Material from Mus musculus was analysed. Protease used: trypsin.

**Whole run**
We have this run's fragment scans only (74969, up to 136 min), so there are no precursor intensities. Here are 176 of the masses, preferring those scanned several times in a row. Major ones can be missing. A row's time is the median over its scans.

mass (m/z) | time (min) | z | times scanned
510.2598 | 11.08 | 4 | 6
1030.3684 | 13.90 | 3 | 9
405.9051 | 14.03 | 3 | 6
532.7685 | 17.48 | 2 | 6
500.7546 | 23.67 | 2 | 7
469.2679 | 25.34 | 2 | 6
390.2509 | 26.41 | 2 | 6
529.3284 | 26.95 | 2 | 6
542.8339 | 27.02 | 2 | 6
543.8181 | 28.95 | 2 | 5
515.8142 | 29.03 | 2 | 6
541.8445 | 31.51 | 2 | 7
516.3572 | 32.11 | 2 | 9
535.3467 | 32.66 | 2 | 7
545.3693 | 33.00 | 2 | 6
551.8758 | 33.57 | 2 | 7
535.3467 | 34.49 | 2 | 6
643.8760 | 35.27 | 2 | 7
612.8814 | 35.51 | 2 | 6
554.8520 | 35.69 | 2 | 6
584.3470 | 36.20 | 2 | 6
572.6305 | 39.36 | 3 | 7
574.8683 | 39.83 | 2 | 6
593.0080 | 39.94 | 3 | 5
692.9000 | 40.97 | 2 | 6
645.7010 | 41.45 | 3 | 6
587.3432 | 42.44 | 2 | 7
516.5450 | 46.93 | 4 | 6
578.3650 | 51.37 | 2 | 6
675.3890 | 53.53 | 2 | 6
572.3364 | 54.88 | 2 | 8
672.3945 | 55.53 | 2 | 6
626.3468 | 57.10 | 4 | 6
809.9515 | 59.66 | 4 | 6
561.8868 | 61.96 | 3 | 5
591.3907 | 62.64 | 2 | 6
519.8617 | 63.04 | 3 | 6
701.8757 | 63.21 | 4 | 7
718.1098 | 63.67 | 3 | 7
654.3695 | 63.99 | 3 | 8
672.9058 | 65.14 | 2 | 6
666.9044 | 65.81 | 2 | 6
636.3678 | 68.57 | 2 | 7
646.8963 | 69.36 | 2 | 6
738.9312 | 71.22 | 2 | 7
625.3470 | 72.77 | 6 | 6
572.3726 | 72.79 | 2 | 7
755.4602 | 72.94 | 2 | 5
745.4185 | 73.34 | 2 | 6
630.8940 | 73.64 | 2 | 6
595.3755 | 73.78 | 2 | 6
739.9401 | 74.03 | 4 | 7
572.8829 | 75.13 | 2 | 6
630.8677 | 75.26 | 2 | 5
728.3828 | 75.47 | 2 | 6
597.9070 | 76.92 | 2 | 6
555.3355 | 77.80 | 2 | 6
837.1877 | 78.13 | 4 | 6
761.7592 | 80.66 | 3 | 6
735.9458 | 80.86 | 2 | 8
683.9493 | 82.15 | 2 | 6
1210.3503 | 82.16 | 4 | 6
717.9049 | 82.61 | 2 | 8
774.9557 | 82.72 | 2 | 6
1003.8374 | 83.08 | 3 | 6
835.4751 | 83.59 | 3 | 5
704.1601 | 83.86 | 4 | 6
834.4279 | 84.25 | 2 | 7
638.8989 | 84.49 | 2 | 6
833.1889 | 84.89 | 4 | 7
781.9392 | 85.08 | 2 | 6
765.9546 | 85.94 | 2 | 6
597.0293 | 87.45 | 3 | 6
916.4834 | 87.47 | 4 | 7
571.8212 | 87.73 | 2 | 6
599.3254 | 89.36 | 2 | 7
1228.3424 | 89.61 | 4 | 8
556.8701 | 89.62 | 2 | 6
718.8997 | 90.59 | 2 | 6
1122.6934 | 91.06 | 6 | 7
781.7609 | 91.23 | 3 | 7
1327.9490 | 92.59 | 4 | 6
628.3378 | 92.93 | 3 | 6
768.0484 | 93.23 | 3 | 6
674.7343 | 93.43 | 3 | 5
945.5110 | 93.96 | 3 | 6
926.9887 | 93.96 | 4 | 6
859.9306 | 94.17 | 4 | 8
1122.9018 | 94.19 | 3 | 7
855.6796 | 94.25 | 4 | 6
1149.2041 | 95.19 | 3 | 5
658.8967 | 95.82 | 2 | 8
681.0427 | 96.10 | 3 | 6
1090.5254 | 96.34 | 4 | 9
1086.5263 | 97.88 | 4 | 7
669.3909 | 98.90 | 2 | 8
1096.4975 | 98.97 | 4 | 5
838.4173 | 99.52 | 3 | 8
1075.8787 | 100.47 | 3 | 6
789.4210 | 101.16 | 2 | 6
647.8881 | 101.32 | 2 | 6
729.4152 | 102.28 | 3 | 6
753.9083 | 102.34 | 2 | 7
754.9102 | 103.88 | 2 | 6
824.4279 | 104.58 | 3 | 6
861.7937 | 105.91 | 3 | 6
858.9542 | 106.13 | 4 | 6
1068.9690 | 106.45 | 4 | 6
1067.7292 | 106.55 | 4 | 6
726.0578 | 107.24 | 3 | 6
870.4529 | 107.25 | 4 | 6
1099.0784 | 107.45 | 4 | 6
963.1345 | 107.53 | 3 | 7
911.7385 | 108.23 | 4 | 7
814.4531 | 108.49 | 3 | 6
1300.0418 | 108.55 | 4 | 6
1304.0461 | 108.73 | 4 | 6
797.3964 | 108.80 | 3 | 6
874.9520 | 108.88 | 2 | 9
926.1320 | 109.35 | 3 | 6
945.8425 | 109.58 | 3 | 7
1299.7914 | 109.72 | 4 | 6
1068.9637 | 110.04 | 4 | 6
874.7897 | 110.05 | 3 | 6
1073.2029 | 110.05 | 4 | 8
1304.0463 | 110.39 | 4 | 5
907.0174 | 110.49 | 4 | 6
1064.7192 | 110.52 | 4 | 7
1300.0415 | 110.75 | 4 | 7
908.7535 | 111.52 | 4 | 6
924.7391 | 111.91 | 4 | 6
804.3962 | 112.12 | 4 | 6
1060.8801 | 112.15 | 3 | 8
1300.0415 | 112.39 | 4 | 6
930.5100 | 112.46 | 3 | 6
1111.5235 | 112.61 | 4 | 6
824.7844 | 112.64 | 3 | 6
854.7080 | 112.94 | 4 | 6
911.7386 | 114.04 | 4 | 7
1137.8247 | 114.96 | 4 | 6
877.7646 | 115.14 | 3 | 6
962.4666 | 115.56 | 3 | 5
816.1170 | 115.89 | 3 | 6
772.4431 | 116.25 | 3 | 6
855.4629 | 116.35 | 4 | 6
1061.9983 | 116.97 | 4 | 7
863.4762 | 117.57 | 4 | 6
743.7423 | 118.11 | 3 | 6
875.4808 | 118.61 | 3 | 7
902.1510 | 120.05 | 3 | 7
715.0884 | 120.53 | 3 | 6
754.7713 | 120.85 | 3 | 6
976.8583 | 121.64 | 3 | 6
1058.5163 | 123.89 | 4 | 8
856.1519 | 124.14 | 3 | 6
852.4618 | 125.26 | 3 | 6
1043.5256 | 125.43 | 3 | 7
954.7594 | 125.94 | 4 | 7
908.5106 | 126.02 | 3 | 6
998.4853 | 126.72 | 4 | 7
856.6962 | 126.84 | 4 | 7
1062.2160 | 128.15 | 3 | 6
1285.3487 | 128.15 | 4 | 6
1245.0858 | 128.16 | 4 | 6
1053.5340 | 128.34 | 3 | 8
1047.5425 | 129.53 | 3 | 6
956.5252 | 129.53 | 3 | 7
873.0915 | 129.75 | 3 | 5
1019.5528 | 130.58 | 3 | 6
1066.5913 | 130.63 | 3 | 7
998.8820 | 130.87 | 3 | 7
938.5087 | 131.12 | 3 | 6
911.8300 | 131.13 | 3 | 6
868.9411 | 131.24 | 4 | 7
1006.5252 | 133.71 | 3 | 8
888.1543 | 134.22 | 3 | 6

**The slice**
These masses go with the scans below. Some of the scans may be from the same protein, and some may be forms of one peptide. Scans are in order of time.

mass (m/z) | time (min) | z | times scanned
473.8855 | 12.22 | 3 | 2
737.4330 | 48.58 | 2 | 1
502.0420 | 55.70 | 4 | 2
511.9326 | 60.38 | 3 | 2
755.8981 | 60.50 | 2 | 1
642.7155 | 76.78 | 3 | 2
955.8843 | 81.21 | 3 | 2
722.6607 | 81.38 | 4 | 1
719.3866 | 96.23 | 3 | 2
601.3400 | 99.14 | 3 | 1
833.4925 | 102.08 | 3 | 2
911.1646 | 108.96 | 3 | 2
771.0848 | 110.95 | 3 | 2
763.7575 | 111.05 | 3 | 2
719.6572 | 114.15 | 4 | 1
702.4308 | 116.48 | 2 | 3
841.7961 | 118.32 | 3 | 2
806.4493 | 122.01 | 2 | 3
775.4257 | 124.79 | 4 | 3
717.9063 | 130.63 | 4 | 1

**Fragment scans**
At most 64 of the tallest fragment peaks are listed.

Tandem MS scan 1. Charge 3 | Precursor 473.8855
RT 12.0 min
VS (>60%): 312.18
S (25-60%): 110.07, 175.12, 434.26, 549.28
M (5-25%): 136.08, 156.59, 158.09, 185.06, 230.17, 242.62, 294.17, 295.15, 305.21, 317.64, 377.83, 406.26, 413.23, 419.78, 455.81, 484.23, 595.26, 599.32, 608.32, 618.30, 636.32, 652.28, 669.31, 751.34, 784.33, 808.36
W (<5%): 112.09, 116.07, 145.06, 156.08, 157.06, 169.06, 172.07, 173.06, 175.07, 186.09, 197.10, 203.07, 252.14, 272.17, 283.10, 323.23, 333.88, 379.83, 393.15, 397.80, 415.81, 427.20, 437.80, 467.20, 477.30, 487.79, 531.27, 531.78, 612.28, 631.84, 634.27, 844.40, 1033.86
Best candidate: [TMTpro]-EDSDGQGN[Deamidated]HR
Match probability: 0.99
Peak identities:
m/z 110.07: H immonium
m/z 112.09: R-NH3 immonium
m/z 145.06: int DG-CO
m/z 156.59: y2^2
m/z 158.09: y1-NH3
m/z 173.06: int DG
m/z 175.07: int DS-CO
m/z 175.12: y1
m/z 185.06: int DS-H2O
m/z 186.09: int GQ
m/z 203.07: int DS
m/z 242.62: y4^2
m/z 294.17: y2-H2O
m/z 295.15: y2-NH3
m/z 305.21: whole tag
m/z 312.18: y2
m/z 406.26: a1
m/z 427.20: y3
m/z 434.26: b1
m/z 467.20: y4-NH3
m/z 484.23: y4
m/z 531.27: b2-H2O
m/z 549.28: b2
m/z 595.26: y5-NH3
m/z 608.32: a3
m/z 612.28: y5
m/z 618.30: b3-H2O
m/z 636.32: b3
m/z 652.28: y6-NH3
m/z 669.31: y6
m/z 751.34: b4
m/z 784.33: y7
m/z 808.36: b5

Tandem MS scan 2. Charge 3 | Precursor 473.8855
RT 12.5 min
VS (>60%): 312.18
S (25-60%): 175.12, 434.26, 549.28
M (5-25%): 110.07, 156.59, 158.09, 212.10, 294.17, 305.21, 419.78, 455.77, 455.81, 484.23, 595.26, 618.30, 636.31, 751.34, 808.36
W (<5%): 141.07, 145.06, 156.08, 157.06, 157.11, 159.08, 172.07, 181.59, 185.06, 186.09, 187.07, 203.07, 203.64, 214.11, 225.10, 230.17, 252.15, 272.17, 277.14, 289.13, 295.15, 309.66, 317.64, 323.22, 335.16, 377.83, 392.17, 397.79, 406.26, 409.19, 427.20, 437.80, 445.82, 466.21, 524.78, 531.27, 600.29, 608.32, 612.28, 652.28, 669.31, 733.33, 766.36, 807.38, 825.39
Same precursor as scan 1. Shared peaks include scan 1's b5, y1, y2, y2^2, y3, y4, y5 and y6.
Best candidate: [TMTpro]-EDSDGQGN[Deamidated]HR
Match probability: 0.99
Peak identities:
m/z 110.07: H immonium
m/z 156.59: y2^2
m/z 157.11: y1-H2O
m/z 158.09: y1-NH3
m/z 175.12: y1
m/z 185.06: int DS-H2O
m/z 186.09: int GQ
m/z 203.07: int DS
m/z 214.11: y3^2
m/z 294.17: y2-H2O
m/z 295.15: y2-NH3
m/z 305.21: whole tag
m/z 312.18: y2
m/z 406.26: a1
m/z 409.19: y3-H2O
m/z 427.20: y3
m/z 434.26: b1
m/z 466.21: y4-H2O
m/z 484.23: y4
m/z 531.27: b2-H2O
m/z 549.28: b2
m/z 595.26: y5-NH3
m/z 608.32: a3
m/z 612.28: y5
m/z 618.30: b3-H2O
m/z 636.31: b3
m/z 652.28: y6-NH3
m/z 669.31: y6
m/z 733.33: b4-H2O
m/z 751.34: b4
m/z 808.36: b5

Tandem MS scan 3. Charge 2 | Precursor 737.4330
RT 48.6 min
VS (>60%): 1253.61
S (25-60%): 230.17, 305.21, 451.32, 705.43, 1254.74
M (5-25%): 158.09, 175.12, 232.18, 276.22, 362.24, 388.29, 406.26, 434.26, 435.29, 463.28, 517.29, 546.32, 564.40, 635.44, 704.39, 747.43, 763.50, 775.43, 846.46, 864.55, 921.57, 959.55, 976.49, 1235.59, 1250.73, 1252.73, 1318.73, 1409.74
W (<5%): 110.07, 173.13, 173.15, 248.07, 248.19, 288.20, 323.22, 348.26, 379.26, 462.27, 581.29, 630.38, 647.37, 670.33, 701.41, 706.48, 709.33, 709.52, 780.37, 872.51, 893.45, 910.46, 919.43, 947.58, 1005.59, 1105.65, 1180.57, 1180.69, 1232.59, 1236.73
Best candidate: [TMTpro]-GTM[Oxidation]TGAALK[TMTpro]
Match probability: 0.99
Peak identities:
m/z 305.21: whole tag
m/z 362.24: b1
m/z 435.29: a2
m/z 451.32: y1
m/z 463.28: b2
m/z 546.32: b3-CH4SO
m/z 564.40: y2
m/z 635.44: y3
m/z 647.37: b4-CH4SO
m/z 704.39: b5-CH4SO
m/z 705.43: parent-CH4SO^2
m/z 706.48: y4
m/z 763.50: y5
m/z 775.43: b6-CH4SO
m/z 846.46: b7-CH4SO
m/z 864.55: y6
m/z 910.46: b7
m/z 947.58: y7-CH4SO
m/z 959.55: b8-CH4SO

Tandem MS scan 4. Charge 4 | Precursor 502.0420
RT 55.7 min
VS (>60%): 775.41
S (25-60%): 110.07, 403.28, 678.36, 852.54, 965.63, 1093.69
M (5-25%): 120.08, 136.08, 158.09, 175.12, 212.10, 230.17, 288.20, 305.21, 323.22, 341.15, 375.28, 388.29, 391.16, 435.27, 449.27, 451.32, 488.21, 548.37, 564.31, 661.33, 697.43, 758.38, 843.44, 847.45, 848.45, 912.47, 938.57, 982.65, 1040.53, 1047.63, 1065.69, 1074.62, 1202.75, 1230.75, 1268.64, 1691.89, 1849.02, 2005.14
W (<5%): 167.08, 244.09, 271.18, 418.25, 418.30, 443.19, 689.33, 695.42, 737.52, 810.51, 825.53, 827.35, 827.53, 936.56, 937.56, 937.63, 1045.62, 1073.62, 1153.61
Best candidate: [TMTpro]-K[TMTpro]DLQHPNEFIR
Match probability: 0.99
Peak identities:
m/z 110.07: H immonium
m/z 120.08: F immonium
m/z 158.09: y1-NH3
m/z 175.12: y1
m/z 212.10: int PN
m/z 244.09: int NE
m/z 271.18: y2-NH3
m/z 288.20: y2
m/z 305.21: whole tag
m/z 341.15: int PNE
m/z 391.16: int NEF
m/z 418.25: y3-NH3
m/z 435.27: y3
m/z 488.21: int PNEF
m/z 564.31: y4
m/z 661.33: y5-NH3
m/z 678.36: y5
m/z 737.52: b1
m/z 758.38: y6-NH3
m/z 775.41: y6
m/z 852.54: b2
m/z 912.47: y7
m/z 937.63: a3
m/z 965.63: b3
m/z 1040.53: y8
m/z 1065.69: a4
m/z 1093.69: b4
m/z 1153.61: y9
m/z 1202.75: a5
m/z 1230.75: b5
m/z 1268.64: y10
m/z 2005.14: parent

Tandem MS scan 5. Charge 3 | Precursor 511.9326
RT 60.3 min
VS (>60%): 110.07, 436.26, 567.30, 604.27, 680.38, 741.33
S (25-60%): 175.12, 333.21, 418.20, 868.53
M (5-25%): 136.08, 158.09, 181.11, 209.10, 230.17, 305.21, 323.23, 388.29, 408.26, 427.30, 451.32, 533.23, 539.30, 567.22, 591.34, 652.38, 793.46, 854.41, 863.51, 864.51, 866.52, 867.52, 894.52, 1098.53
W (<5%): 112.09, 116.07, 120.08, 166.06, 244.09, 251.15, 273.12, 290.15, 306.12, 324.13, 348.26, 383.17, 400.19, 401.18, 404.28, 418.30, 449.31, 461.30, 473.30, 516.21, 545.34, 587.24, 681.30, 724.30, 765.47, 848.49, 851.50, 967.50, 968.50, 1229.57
Best candidate: [TMTpro]-MMLIHADQDR
Match probability: 0.99
Peak identities:
m/z 110.07: H immonium
m/z 112.09: R-NH3 immonium
m/z 158.09: y1-NH3
m/z 175.12: y1
m/z 181.11: int HA-CO
m/z 209.10: int HA
m/z 244.09: int DQ
m/z 251.15: int IH
m/z 273.12: y2-NH3
m/z 290.15: y2
m/z 305.21: whole tag
m/z 324.13: int HAD
m/z 400.19: y3-H2O
m/z 401.18: y3-NH3
m/z 408.26: a1
m/z 418.20: y3
m/z 436.26: b1
m/z 516.21: y4-NH3
m/z 533.23: y4
m/z 539.30: a2
m/z 567.30: b2
m/z 587.24: y5-NH3
m/z 604.27: y5
m/z 652.38: a3
m/z 680.38: b3
m/z 724.30: y6-NH3
m/z 741.33: y6
m/z 765.47: a4
m/z 793.46: b4
m/z 854.41: y7
m/z 967.50: y8
m/z 968.50: y8+i
m/z 1098.53: y9

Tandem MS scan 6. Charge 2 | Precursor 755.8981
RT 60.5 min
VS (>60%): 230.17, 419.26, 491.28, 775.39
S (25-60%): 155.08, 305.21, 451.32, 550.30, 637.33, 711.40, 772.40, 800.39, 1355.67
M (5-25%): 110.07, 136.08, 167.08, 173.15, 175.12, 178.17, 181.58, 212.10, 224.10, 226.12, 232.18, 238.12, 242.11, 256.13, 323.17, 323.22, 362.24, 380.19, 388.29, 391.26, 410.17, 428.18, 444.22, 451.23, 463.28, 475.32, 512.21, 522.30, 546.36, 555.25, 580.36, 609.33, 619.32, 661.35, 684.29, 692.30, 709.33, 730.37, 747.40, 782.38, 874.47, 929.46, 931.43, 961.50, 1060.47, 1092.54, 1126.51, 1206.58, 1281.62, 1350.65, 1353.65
Best candidate: [TMTpro]-NMSYMEK[TMTpro]
Match probability: 0.99
Peak identities:
m/z 136.08: Y immonium
m/z 305.21: whole tag
m/z 391.26: a1
m/z 419.26: b1
m/z 451.32: y1
m/z 522.30: a2
m/z 550.30: b2
m/z 580.36: y2
m/z 609.33: a3
m/z 619.32: b3-H2O
m/z 637.33: b3
m/z 711.40: y3
m/z 772.40: a4
m/z 782.38: b4-H2O
m/z 800.39: b4
m/z 874.47: y4
m/z 931.43: b5
m/z 961.50: y5
m/z 1060.47: b6
m/z 1092.54: y6

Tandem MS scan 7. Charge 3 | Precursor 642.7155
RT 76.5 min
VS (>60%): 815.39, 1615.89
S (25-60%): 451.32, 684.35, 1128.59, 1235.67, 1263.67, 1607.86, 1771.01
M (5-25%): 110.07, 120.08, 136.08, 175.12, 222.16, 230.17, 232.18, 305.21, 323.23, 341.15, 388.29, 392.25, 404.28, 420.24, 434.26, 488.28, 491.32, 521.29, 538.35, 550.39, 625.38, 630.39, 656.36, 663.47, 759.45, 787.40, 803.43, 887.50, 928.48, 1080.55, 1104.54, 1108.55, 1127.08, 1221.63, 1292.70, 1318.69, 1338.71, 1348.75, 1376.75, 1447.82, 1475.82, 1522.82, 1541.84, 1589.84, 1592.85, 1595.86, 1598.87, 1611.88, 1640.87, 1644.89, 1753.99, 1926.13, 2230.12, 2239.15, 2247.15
Best candidate: [TMTpro]-SVRPENFELVK[TMTpro]
Match probability: 0.98
Peak identities:
m/z 120.08: F immonium
m/z 305.21: whole tag
m/z 392.25: b1
m/z 451.32: y1
m/z 491.32: b2
m/z 550.39: y2
m/z 630.39: b3-NH3
m/z 663.47: y3
m/z 1235.67: a8
m/z 1263.67: b8
m/z 1348.75: a9
m/z 1376.75: b9
m/z 1447.82: a10
m/z 1475.82: b10
m/z 1926.13: parent

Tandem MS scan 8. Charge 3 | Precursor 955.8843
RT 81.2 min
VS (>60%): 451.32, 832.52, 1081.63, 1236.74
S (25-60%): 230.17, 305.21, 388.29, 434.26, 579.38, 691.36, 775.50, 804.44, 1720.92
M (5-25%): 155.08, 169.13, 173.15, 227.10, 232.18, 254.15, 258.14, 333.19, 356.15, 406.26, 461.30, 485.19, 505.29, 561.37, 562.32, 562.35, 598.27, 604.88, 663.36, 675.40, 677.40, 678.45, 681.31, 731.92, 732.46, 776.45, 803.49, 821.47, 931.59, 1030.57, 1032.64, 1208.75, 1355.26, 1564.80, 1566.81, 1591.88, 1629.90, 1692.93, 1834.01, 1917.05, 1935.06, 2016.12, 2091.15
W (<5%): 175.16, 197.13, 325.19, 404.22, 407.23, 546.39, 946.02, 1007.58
Best candidate: [TMTpro]-EAGELK[TMTpro]PEEEITVGPVQK[TMTpro]
Match probability: 0.99
Peak identities:
m/z 155.08: int GP
m/z 169.13: int PV-CO
m/z 197.13: int PV
m/z 227.10: int PE
m/z 254.15: int VGP
m/z 258.14: int TVG
m/z 305.21: whole tag
m/z 325.19: int PVQ
m/z 356.15: int PEE
m/z 406.26: a1
m/z 434.26: b1
m/z 451.32: y1
m/z 485.19: int PEEE
m/z 505.29: b2
m/z 546.39: int LK[TMTpro]
m/z 561.37: y2-H2O
m/z 562.32: b3
m/z 562.35: y2-NH3
m/z 579.38: y2
m/z 598.27: int PEEEI
m/z 663.36: a4
m/z 678.45: y3
m/z 691.36: b4
m/z 731.92: b8^2
m/z 732.46: int GELK[TMTpro]
m/z 775.50: y4
m/z 776.45: a5
m/z 804.44: b5
m/z 832.52: y5
m/z 931.59: y6
m/z 1032.64: y7
m/z 1208.75: a6
m/z 1236.74: b6
m/z 1591.88: b9
m/z 1629.90: y12
m/z 1692.93: a10
m/z 1720.92: b10
m/z 1834.01: b11
m/z 1917.05: b12-H2O
m/z 1935.06: b12
m/z 2016.12: b13-H2O
m/z 2091.15: b14

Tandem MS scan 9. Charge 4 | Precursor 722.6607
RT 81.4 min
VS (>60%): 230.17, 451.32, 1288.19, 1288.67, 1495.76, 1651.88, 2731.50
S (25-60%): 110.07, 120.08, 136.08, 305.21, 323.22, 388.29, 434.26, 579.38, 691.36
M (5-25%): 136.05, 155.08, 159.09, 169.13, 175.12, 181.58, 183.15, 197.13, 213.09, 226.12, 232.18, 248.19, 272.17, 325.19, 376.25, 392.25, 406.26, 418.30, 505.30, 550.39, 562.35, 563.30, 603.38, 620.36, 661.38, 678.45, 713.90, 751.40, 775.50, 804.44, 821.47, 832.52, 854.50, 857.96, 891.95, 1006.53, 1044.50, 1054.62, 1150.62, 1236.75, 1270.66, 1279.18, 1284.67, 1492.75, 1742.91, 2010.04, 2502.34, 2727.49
Against scan 8, the neutral mass is about 21.98 Da heavier. Recurring here: that scan's b4, b5, b6, y1, y2, y3, y4 and y5. Shifted by that mass: scan 8's b10 to 1742.91, y12 to 1651.88.
Best candidate: [TMTpro]-EAGELK[TMTpro]PEEEITVGPVQK[TMTpro] and a sodium ion in place of a proton (+21.982 Da), position not fixed by the fragments
Match probability: 0.90
Peak identities:
m/z 305.21: whole tag
m/z 325.19: int PVQ
m/z 406.26: a1
m/z 434.26: b1
m/z 451.32: y1
m/z 505.30: b2
m/z 562.35: y2-NH3
m/z 579.38: y2
m/z 678.45: y3
m/z 691.36: b4
m/z 775.50: y4
m/z 804.44: b5
m/z 832.52: y5
m/z 1236.75: b6
m/z 1651.88: y12
m/z 1742.91: b10

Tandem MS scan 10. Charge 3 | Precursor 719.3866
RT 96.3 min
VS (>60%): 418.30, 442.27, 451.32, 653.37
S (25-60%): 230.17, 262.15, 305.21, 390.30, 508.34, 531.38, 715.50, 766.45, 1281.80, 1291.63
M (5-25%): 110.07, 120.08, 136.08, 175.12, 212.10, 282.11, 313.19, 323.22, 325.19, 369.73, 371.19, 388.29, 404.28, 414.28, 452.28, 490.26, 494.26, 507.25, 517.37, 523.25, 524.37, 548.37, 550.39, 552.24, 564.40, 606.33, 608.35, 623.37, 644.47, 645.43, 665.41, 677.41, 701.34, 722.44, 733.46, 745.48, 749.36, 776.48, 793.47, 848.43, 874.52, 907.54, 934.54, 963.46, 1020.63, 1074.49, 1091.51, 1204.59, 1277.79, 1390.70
Best candidate: [TMTpro]-HPNIVSLQDVLMQDSR
Match probability: 0.99
Peak identities:
m/z 110.07: H immonium
m/z 175.12: y1
m/z 262.15: y2
m/z 305.21: whole tag
m/z 325.19: int PNI
m/z 414.28: a1
m/z 442.27: b1
m/z 653.37: b3
m/z 749.36: y6
m/z 766.45: b4
m/z 848.43: y7
m/z 934.54: b6-H2O
m/z 963.46: y8
m/z 1074.49: y9-NH3
m/z 1091.51: y9
m/z 1204.59: y10
m/z 1291.63: y11
m/z 1390.70: y12

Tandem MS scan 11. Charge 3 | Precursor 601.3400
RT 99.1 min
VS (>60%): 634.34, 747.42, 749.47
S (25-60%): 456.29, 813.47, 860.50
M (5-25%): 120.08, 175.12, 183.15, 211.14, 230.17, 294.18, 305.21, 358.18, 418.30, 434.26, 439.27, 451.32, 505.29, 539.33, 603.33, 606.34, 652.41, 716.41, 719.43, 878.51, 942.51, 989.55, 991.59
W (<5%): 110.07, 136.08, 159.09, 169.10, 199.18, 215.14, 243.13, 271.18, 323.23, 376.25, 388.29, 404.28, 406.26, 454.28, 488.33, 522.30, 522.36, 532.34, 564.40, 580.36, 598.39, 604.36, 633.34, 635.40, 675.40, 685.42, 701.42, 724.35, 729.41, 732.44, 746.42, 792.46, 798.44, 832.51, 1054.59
Best candidate: [TMTpro]-EAELLEPLM[Oxidation]PAIR
Match probability: 0.99
Peak identities:
m/z 169.10: int PA
m/z 175.12: y1
m/z 183.15: int PL-CO
m/z 211.14: int PL
m/z 215.14: int EL-CO
m/z 243.13: int EL
m/z 271.18: y2-NH3
m/z 305.21: whole tag
m/z 358.18: int PLM[Oxidation]
m/z 406.26: a1
m/z 434.26: b1
m/z 439.27: y4-NH3
m/z 456.29: y4
m/z 505.29: b2
m/z 539.33: y5-CH4SO
m/z 603.33: y5
m/z 606.34: a3
m/z 634.34: b3
m/z 652.41: y6-CH4SO
m/z 716.41: y6
m/z 719.43: a4
m/z 729.41: b4-H2O
m/z 747.42: b4
m/z 749.47: y7-CH4SO
m/z 813.47: y7
m/z 832.51: a5
m/z 860.50: b5
m/z 878.51: y8-CH4SO
m/z 942.51: y8
m/z 989.55: b6
m/z 991.59: y9-CH4SO

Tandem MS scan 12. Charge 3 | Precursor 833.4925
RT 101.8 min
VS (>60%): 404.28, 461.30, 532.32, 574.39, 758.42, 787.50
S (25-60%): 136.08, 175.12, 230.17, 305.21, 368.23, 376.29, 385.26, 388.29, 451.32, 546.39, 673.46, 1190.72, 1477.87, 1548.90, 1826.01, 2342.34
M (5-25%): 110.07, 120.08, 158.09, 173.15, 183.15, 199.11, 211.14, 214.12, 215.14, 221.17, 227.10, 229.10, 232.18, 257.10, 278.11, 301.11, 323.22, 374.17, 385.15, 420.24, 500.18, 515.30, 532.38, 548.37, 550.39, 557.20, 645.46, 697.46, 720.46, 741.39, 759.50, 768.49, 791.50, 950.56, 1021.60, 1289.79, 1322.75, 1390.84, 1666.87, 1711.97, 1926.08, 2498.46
Best candidate: [TMTpro]-VGLVNYASTVK[TMTpro]PEFPLR
Match probability: 0.99
Peak identities:
m/z 120.08: F immonium
m/z 136.08: Y immonium
m/z 158.09: y1-NH3
m/z 175.12: y1
m/z 183.15: int PL-CO
m/z 199.11: int PE-CO
m/z 211.14: int PL
m/z 214.12: int VN
m/z 227.10: int PE
m/z 278.11: int NY
m/z 305.21: whole tag
m/z 368.23: y3-NH3
m/z 374.17: int PEF
m/z 376.29: a1
m/z 385.26: y3
m/z 404.28: b1
m/z 461.30: b2
m/z 515.30: y4-NH3
m/z 532.32: y4
m/z 532.38: int VK[TMTpro]
m/z 546.39: a3
m/z 574.39: b3
m/z 645.46: a4
m/z 673.46: b4
m/z 720.46: int STVK[TMTpro]
m/z 741.39: y6-NH3
m/z 758.42: y6
m/z 759.50: a5
m/z 787.50: b5
m/z 950.56: b6
m/z 1021.60: b7
m/z 1190.72: y7
m/z 1289.79: y8
m/z 1390.84: y9
m/z 1477.87: y10
m/z 1548.90: y11
m/z 1711.97: y12
m/z 1826.01: y13
m/z 2498.46: parent

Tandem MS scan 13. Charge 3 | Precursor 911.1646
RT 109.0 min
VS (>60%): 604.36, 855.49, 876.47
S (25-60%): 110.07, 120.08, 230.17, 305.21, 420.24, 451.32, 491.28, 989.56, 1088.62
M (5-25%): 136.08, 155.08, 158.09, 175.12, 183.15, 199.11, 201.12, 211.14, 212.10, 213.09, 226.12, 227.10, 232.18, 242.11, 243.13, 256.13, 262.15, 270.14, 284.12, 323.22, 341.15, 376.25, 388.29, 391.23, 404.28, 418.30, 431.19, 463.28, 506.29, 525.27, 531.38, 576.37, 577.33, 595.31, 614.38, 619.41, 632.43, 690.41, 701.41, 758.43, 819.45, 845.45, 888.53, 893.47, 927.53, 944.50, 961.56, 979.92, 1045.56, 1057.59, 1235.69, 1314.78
Best candidate: [TMTpro]-ASNLEGLVFPGESSLAPGSYK[TMTpro]
Match probability: 0.99
Peak identities:
m/z 120.08: F immonium
m/z 136.08: Y immonium
m/z 226.12: int APG
m/z 242.11: int PGS
m/z 284.12: int PGE
m/z 305.21: whole tag
m/z 376.25: b1
m/z 431.19: int FPGE
m/z 451.32: y1
m/z 463.28: b2
m/z 577.33: b3
m/z 614.38: y2
m/z 690.41: b4
m/z 701.41: y3
m/z 758.43: y4
m/z 819.45: b5
m/z 855.49: y5
m/z 876.47: b6
m/z 961.56: a7
m/z 989.56: b7
m/z 1088.62: b8
m/z 1235.69: b9

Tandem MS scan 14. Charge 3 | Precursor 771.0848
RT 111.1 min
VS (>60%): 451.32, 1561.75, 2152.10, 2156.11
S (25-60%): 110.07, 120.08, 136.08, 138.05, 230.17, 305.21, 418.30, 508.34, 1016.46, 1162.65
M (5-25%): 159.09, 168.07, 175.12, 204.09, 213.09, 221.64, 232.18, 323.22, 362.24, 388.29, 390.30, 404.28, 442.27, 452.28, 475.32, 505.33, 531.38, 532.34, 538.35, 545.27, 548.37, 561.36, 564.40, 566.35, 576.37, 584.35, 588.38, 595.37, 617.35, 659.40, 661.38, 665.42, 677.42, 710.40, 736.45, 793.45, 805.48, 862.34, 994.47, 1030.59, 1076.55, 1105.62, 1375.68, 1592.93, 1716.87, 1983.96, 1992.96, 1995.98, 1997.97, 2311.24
Best candidate: [TMTpro]-GGGSGSATDLVFLIDGSK[TMTpro], carrying a sodium ion in place of a proton (+21.982 Da) at an undetermined site
Match probability: 0.40
Peak identities:
m/z 120.08: F immonium
m/z 305.21: whole tag
m/z 362.24: b1
m/z 451.32: y1
m/z 538.35: y2
m/z 595.37: y3
m/z 710.40: y4
m/z 805.48: y5-H2O
m/z 1016.46: b9
m/z 1375.68: b12
m/z 1716.87: b15
m/z 2311.24: parent

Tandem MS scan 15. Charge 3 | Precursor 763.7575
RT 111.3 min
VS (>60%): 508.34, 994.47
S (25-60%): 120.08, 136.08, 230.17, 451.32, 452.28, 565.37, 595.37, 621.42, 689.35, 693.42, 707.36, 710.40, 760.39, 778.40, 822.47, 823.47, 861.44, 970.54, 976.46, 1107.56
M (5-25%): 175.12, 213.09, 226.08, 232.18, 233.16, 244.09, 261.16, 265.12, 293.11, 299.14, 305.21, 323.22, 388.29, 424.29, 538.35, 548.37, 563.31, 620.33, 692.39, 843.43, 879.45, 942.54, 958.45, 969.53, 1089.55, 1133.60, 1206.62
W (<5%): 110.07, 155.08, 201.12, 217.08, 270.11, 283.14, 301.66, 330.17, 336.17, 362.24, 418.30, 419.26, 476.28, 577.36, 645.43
Best candidate: [TMTpro]-GGGSGSATDLVFLIDGSK[TMTpro]
Match probability: 0.99
Peak identities:
m/z 120.08: F immonium
m/z 217.08: int TD
m/z 233.16: int FL-CO
m/z 261.16: int FL
m/z 305.21: whole tag
m/z 330.17: int TDL
m/z 362.24: b1
m/z 419.26: b2
m/z 451.32: y1
m/z 476.28: b3
m/z 538.35: y2
m/z 563.31: b4
m/z 577.36: y3-H2O
m/z 595.37: y3
m/z 620.33: b5
m/z 689.35: b6-H2O
m/z 692.39: y4-H2O
m/z 707.36: b6
m/z 710.40: y4
m/z 760.39: b7-H2O
m/z 778.40: b7
m/z 861.44: b8-H2O
m/z 879.45: b8
m/z 976.46: b9-H2O
m/z 994.47: b9
m/z 1089.55: b10-H2O
m/z 1107.56: b10
m/z 1206.62: b11
Further peaks fit a co-eluting peptide: [TMTpro]-FLQEFYYENELGK[TMTpro], charge 3, m/z 763.41; its peaks: y2 508.34, b2 565.37, y3 621.42, b3 693.42, b4 822.47, b5 969.53

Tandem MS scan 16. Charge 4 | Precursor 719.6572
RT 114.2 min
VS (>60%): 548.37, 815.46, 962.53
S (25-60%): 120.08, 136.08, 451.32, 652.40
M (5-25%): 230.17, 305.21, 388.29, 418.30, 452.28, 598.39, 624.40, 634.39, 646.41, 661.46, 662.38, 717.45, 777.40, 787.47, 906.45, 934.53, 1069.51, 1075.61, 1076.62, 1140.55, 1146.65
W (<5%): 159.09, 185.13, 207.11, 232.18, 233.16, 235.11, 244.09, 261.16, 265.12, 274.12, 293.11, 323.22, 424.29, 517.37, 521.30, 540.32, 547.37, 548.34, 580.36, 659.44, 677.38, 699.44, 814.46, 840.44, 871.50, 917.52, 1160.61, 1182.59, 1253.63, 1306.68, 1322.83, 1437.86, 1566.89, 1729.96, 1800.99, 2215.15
Best candidate: [TMTpro]-FSLYFLAYEDK[TMTpro]NDIPK[TMTpro]
Match probability: 0.99
Peak identities:
m/z 120.08: F immonium
m/z 136.08: Y immonium
m/z 185.13: int LA
m/z 207.11: int AY-CO
m/z 233.16: int FL-CO
m/z 235.11: int AY
m/z 261.16: int FL
m/z 265.12: int YE-CO
m/z 293.11: int YE
m/z 305.21: whole tag
m/z 424.29: a1
m/z 451.32: y1
m/z 452.28: b1
m/z 521.30: b2-H2O
m/z 548.34: int DK[TMTpro]
m/z 548.37: y2
m/z 624.40: a3
m/z 634.39: b3-H2O
m/z 652.40: b3
m/z 661.46: y3
m/z 662.38: int DK[TMTpro]N
m/z 677.38: int EDK[TMTpro]
m/z 777.40: int DK[TMTpro]ND
m/z 787.47: a4
m/z 815.46: b4
m/z 840.44: int YEDK[TMTpro]
m/z 934.53: a5
m/z 962.53: b5
m/z 1075.61: b6
m/z 1146.65: b7
m/z 1322.83: y6
m/z 1437.86: y7
m/z 1566.89: y8
m/z 1729.96: y9
m/z 1800.99: y10
m/z 2215.15: b13

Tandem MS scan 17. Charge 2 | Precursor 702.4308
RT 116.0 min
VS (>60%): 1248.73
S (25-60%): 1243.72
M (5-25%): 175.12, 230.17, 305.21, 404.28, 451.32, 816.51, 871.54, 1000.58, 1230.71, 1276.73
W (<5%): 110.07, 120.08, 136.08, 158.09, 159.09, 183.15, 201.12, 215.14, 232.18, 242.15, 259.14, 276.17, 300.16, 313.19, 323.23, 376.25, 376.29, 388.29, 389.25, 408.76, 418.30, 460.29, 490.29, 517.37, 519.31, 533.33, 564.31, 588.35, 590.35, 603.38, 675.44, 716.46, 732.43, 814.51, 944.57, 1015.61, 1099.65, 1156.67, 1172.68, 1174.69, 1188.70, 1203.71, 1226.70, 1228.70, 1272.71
Best candidate: [TMTpro]-VEGLLQALTR
Match probability: 0.99
Peak identities:
m/z 158.09: y1-NH3
m/z 175.12: y1
m/z 259.14: y2-NH3
m/z 276.17: y2
m/z 300.16: int EGL
m/z 305.21: whole tag
m/z 313.19: int LQA
m/z 376.29: a1
m/z 389.25: y3
m/z 404.28: b1
m/z 460.29: y4
m/z 533.33: b2
m/z 588.35: y5
m/z 590.35: b3
m/z 814.51: y7
m/z 816.51: b5
m/z 871.54: y8
m/z 944.57: b6
m/z 1000.58: y9
m/z 1015.61: b7

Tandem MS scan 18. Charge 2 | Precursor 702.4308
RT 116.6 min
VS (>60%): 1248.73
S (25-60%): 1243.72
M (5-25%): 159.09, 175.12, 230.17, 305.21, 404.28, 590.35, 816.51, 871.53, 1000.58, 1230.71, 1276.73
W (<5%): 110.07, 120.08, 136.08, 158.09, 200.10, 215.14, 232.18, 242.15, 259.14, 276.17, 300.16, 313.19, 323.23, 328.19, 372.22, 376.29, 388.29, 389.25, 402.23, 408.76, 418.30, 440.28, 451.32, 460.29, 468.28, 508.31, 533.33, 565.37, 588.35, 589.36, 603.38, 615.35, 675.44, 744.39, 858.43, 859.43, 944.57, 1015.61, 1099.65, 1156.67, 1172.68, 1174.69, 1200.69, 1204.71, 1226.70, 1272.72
Same precursor as scan 17. Recurring here: scan 17's b7, y1, y2, y3, y4, y5, y8 and y9.
Best candidate: [TMTpro]-VEGLLQALTR
Match probability: 0.99
Peak identities:
m/z 158.09: y1-NH3
m/z 175.12: y1
m/z 259.14: y2-NH3
m/z 276.17: y2
m/z 300.16: int EGL
m/z 305.21: whole tag
m/z 313.19: int LQA
m/z 372.22: y3-NH3
m/z 376.29: a1
m/z 389.25: y3
m/z 404.28: b1
m/z 460.29: y4
m/z 533.33: b2
m/z 588.35: y5
m/z 590.35: b3
m/z 816.51: b5
m/z 871.53: y8
m/z 944.57: b6
m/z 1000.58: y9
m/z 1015.61: b7

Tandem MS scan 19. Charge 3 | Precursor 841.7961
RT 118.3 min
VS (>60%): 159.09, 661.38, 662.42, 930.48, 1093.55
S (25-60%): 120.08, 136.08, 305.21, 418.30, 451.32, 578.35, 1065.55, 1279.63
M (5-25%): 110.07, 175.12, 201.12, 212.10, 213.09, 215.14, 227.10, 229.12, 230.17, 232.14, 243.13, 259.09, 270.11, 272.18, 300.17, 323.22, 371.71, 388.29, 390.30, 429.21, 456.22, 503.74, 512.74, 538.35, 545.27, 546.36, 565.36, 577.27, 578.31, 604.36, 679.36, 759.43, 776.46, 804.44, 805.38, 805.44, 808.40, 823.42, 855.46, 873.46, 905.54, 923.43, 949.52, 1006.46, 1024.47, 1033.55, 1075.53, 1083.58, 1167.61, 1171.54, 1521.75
Best candidate: [TMTpro]-IQDPDGYWIEILNPNK[TMTpro]
Match probability: 0.99
Peak identities:
m/z 136.08: Y immonium
m/z 159.09: W immonium
m/z 212.10: int NP
m/z 213.09: int DP
m/z 215.14: int IE-CO
m/z 243.13: int IE
m/z 270.11: int PDG
m/z 272.18: int WI-CO
m/z 300.17: int WI
m/z 305.21: whole tag
m/z 390.30: a1
m/z 418.30: b1
m/z 429.21: int WIE
m/z 451.32: y1
m/z 546.36: b2
m/z 565.36: y2
m/z 661.38: b3
m/z 662.42: y3
m/z 759.43: y4-NH3
m/z 776.46: y4
m/z 873.46: b5
m/z 930.48: b6
m/z 1065.55: a7
m/z 1075.53: b7-H2O
m/z 1093.55: b7
m/z 1279.63: b8
m/z 1521.75: b10

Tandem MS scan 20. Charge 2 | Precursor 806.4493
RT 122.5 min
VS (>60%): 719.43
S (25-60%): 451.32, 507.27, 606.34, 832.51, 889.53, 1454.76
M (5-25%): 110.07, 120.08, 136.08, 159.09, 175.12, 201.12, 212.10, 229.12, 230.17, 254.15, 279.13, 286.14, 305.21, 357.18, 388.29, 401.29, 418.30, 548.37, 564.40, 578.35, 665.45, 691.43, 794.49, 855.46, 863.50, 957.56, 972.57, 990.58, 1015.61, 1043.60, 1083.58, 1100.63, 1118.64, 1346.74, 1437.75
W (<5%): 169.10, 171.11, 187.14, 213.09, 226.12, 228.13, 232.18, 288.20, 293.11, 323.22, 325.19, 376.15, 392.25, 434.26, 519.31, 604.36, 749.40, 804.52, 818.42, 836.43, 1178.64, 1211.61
Best candidate: [TMTpro]-ETVDSFLDLLR
Match probability: 0.90
Peak identities:
m/z 120.08: F immonium
m/z 175.12: y1
m/z 288.20: y2
m/z 305.21: whole tag
m/z 401.29: y3
m/z 434.26: b1
m/z 749.40: b4
m/z 818.42: b5-H2O
m/z 836.43: b5
m/z 863.50: y7
m/z 1178.64: y10
m/z 1211.61: b8

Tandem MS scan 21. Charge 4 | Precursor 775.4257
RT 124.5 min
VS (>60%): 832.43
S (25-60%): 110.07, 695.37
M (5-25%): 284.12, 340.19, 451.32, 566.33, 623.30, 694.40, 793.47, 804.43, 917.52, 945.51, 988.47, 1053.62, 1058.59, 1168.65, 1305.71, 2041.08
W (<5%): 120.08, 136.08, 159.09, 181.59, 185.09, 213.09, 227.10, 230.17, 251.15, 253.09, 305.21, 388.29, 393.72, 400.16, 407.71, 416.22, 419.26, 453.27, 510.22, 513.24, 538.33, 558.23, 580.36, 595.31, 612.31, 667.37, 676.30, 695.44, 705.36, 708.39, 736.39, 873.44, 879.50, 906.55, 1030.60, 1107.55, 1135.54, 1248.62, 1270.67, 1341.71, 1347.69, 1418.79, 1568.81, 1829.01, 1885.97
Best candidate: [TMTpro]-NFEHLIPDAPELIHDFLVNEK[TMTpro]
Match probability: 0.99
Peak identities:
m/z 110.07: H immonium
m/z 120.08: F immonium
m/z 185.09: int PD-CO
m/z 213.09: int PD
m/z 227.10: int PE
m/z 251.15: int HL
m/z 253.09: int HD
m/z 284.12: int PDA
m/z 305.21: whole tag
m/z 340.19: int PEL
m/z 400.16: int HDF
m/z 407.71: b4-H2O^2
m/z 419.26: b1
m/z 451.32: y1
m/z 453.27: int PELI
m/z 510.22: int PDAPE
m/z 513.24: int IHDF
m/z 538.33: a2
m/z 566.33: b2
m/z 580.36: y2
m/z 623.30: int PDAPEL
m/z 667.37: a3
m/z 694.40: y3
m/z 695.37: b3
m/z 793.47: y4
m/z 804.43: a4
m/z 832.43: b4
m/z 906.55: y5
m/z 917.52: a5
m/z 945.51: b5
m/z 1030.60: a6
m/z 1053.62: y6
m/z 1058.59: b6
m/z 1168.65: y7
m/z 1270.67: b8
m/z 1305.71: y8
m/z 1341.71: b9
m/z 1418.79: y9
m/z 1829.01: y13
m/z 2041.08: y15

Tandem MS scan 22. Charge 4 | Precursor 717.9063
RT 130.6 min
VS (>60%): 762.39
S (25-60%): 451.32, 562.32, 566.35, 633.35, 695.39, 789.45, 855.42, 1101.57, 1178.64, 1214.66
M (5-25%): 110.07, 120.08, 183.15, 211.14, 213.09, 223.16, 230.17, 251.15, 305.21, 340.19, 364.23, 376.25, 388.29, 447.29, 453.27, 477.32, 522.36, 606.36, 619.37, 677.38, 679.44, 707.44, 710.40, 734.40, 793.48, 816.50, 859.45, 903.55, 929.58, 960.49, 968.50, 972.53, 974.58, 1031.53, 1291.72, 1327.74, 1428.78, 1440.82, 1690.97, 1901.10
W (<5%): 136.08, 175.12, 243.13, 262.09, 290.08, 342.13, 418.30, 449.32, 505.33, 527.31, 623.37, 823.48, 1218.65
Best candidate: [TMTpro]-AADAEPLEIILHLPLLC[Carbamidomethyl]EDK[TMTpro]
Match probability: 0.99
Peak identities:
m/z 110.07: H immonium
m/z 183.15: int PL-CO
m/z 211.14: int PL
m/z 223.16: int LH-CO
m/z 243.13: int LE
m/z 251.15: int LH
m/z 262.09: int C[Carbamidomethyl]E-CO
m/z 290.08: int C[Carbamidomethyl]E
m/z 305.21: whole tag
m/z 340.19: int EPL
m/z 364.23: int ILH
m/z 376.25: b1
m/z 447.29: b2
m/z 451.32: y1
m/z 453.27: int PLEI
m/z 477.32: int IILH
m/z 562.32: b3
m/z 566.35: y2
m/z 633.35: b4
m/z 677.38: y3-H2O
m/z 679.44: int PLEIIL
m/z 695.39: y3
m/z 734.40: a5
m/z 762.39: b5
m/z 789.45: b12^2
m/z 855.42: y4
m/z 859.45: b6
m/z 968.50: y5
m/z 972.53: b7
m/z 1101.57: b8
m/z 1178.64: y7
m/z 1214.66: b9
m/z 1291.72: y8
m/z 1327.74: b10
m/z 1428.78: y9
m/z 1440.82: b11
m/z 1690.97: b13
m/z 1901.10: b15

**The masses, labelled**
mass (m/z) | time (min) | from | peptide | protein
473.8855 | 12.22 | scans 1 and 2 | [TMTpro]-EDSDGQGN[Deamidated]HR | Slc12a4
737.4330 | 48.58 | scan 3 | [TMTpro]-GTM[Oxidation]TGAALK[TMTpro] | Matn1
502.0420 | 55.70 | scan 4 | [TMTpro]-K[TMTpro]DLQHPNEFIR | Copb1
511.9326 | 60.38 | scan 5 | [TMTpro]-MMLIHADQDR | Copb1
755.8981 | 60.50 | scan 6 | [TMTpro]-NMSYMEK[TMTpro] | Matn1
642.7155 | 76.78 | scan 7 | [TMTpro]-SVRPENFELVK[TMTpro] | Matn1
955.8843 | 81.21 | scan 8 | [TMTpro]-EAGELK[TMTpro]PEEEITVGPVQK[TMTpro] | Copb1
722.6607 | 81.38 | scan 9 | [TMTpro]-EAGELK[TMTpro]PEEEITVGPVQK[TMTpro] and a sodium ion in place of a proton (+21.982 Da), position not fixed by the fragments | Copb1
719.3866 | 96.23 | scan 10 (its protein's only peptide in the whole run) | [TMTpro]-HPNIVSLQDVLMQDSR | Cdk1 (rests on one peptide)
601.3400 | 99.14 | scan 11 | [TMTpro]-EAELLEPLM[Oxidation]PAIR | Copb1
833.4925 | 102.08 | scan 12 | [TMTpro]-VGLVNYASTVK[TMTpro]PEFPLR | Matn1
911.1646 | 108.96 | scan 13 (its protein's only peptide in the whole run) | [TMTpro]-ASNLEGLVFPGESSLAPGSYK[TMTpro] | Unk (rests on one peptide)
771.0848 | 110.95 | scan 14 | [TMTpro]-GGGSGSATDLVFLIDGSK[TMTpro] with a sodium ion in place of a proton (+21.982 Da) (unlocalised) (only a guess) | Matn1, if the peptide is right
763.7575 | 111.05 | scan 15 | [TMTpro]-GGGSGSATDLVFLIDGSK[TMTpro] | Matn1
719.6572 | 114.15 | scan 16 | [TMTpro]-FSLYFLAYEDK[TMTpro]NDIPK[TMTpro] | Glo1
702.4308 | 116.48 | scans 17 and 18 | [TMTpro]-VEGLLQALTR | Matn1
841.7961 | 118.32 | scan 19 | [TMTpro]-IQDPDGYWIEILNPNK[TMTpro] | Glo1
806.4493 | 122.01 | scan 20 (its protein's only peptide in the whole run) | [TMTpro]-ETVDSFLDLLR | Slc1a4 (rests on one peptide)
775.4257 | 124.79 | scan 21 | [TMTpro]-NFEHLIPDAPELIHDFLVNEK[TMTpro] | Copb1
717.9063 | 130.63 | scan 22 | [TMTpro]-AADAEPLEIILHLPLLC[Carbamidomethyl]EDK[TMTpro] | Snu13

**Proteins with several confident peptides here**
- Scans 3, 6, 7, 12, 15, 17 and 18: 6 peptides of Matrilin-1 (Matn1, P51942). These scans cover residues 84-100, 271-299, 348-363 and 474-483 of its 500 residues. Scan 14 may belong here too.
- Scans 4, 5, 8, 9, 11 and 21: 5 peptides of Coatomer subunit beta (Copb1, Q9JIF7). These scans cover residues 107-117, 129-141, 165-185, 195-204 and 496-513 of its 953 residues.
- Scans 16 and 19: 2 peptides of Lactoylglutathione lyase (Glo1, Q9CPU0). These scans cover residues 68-83 and 164-179 of its 184 residues.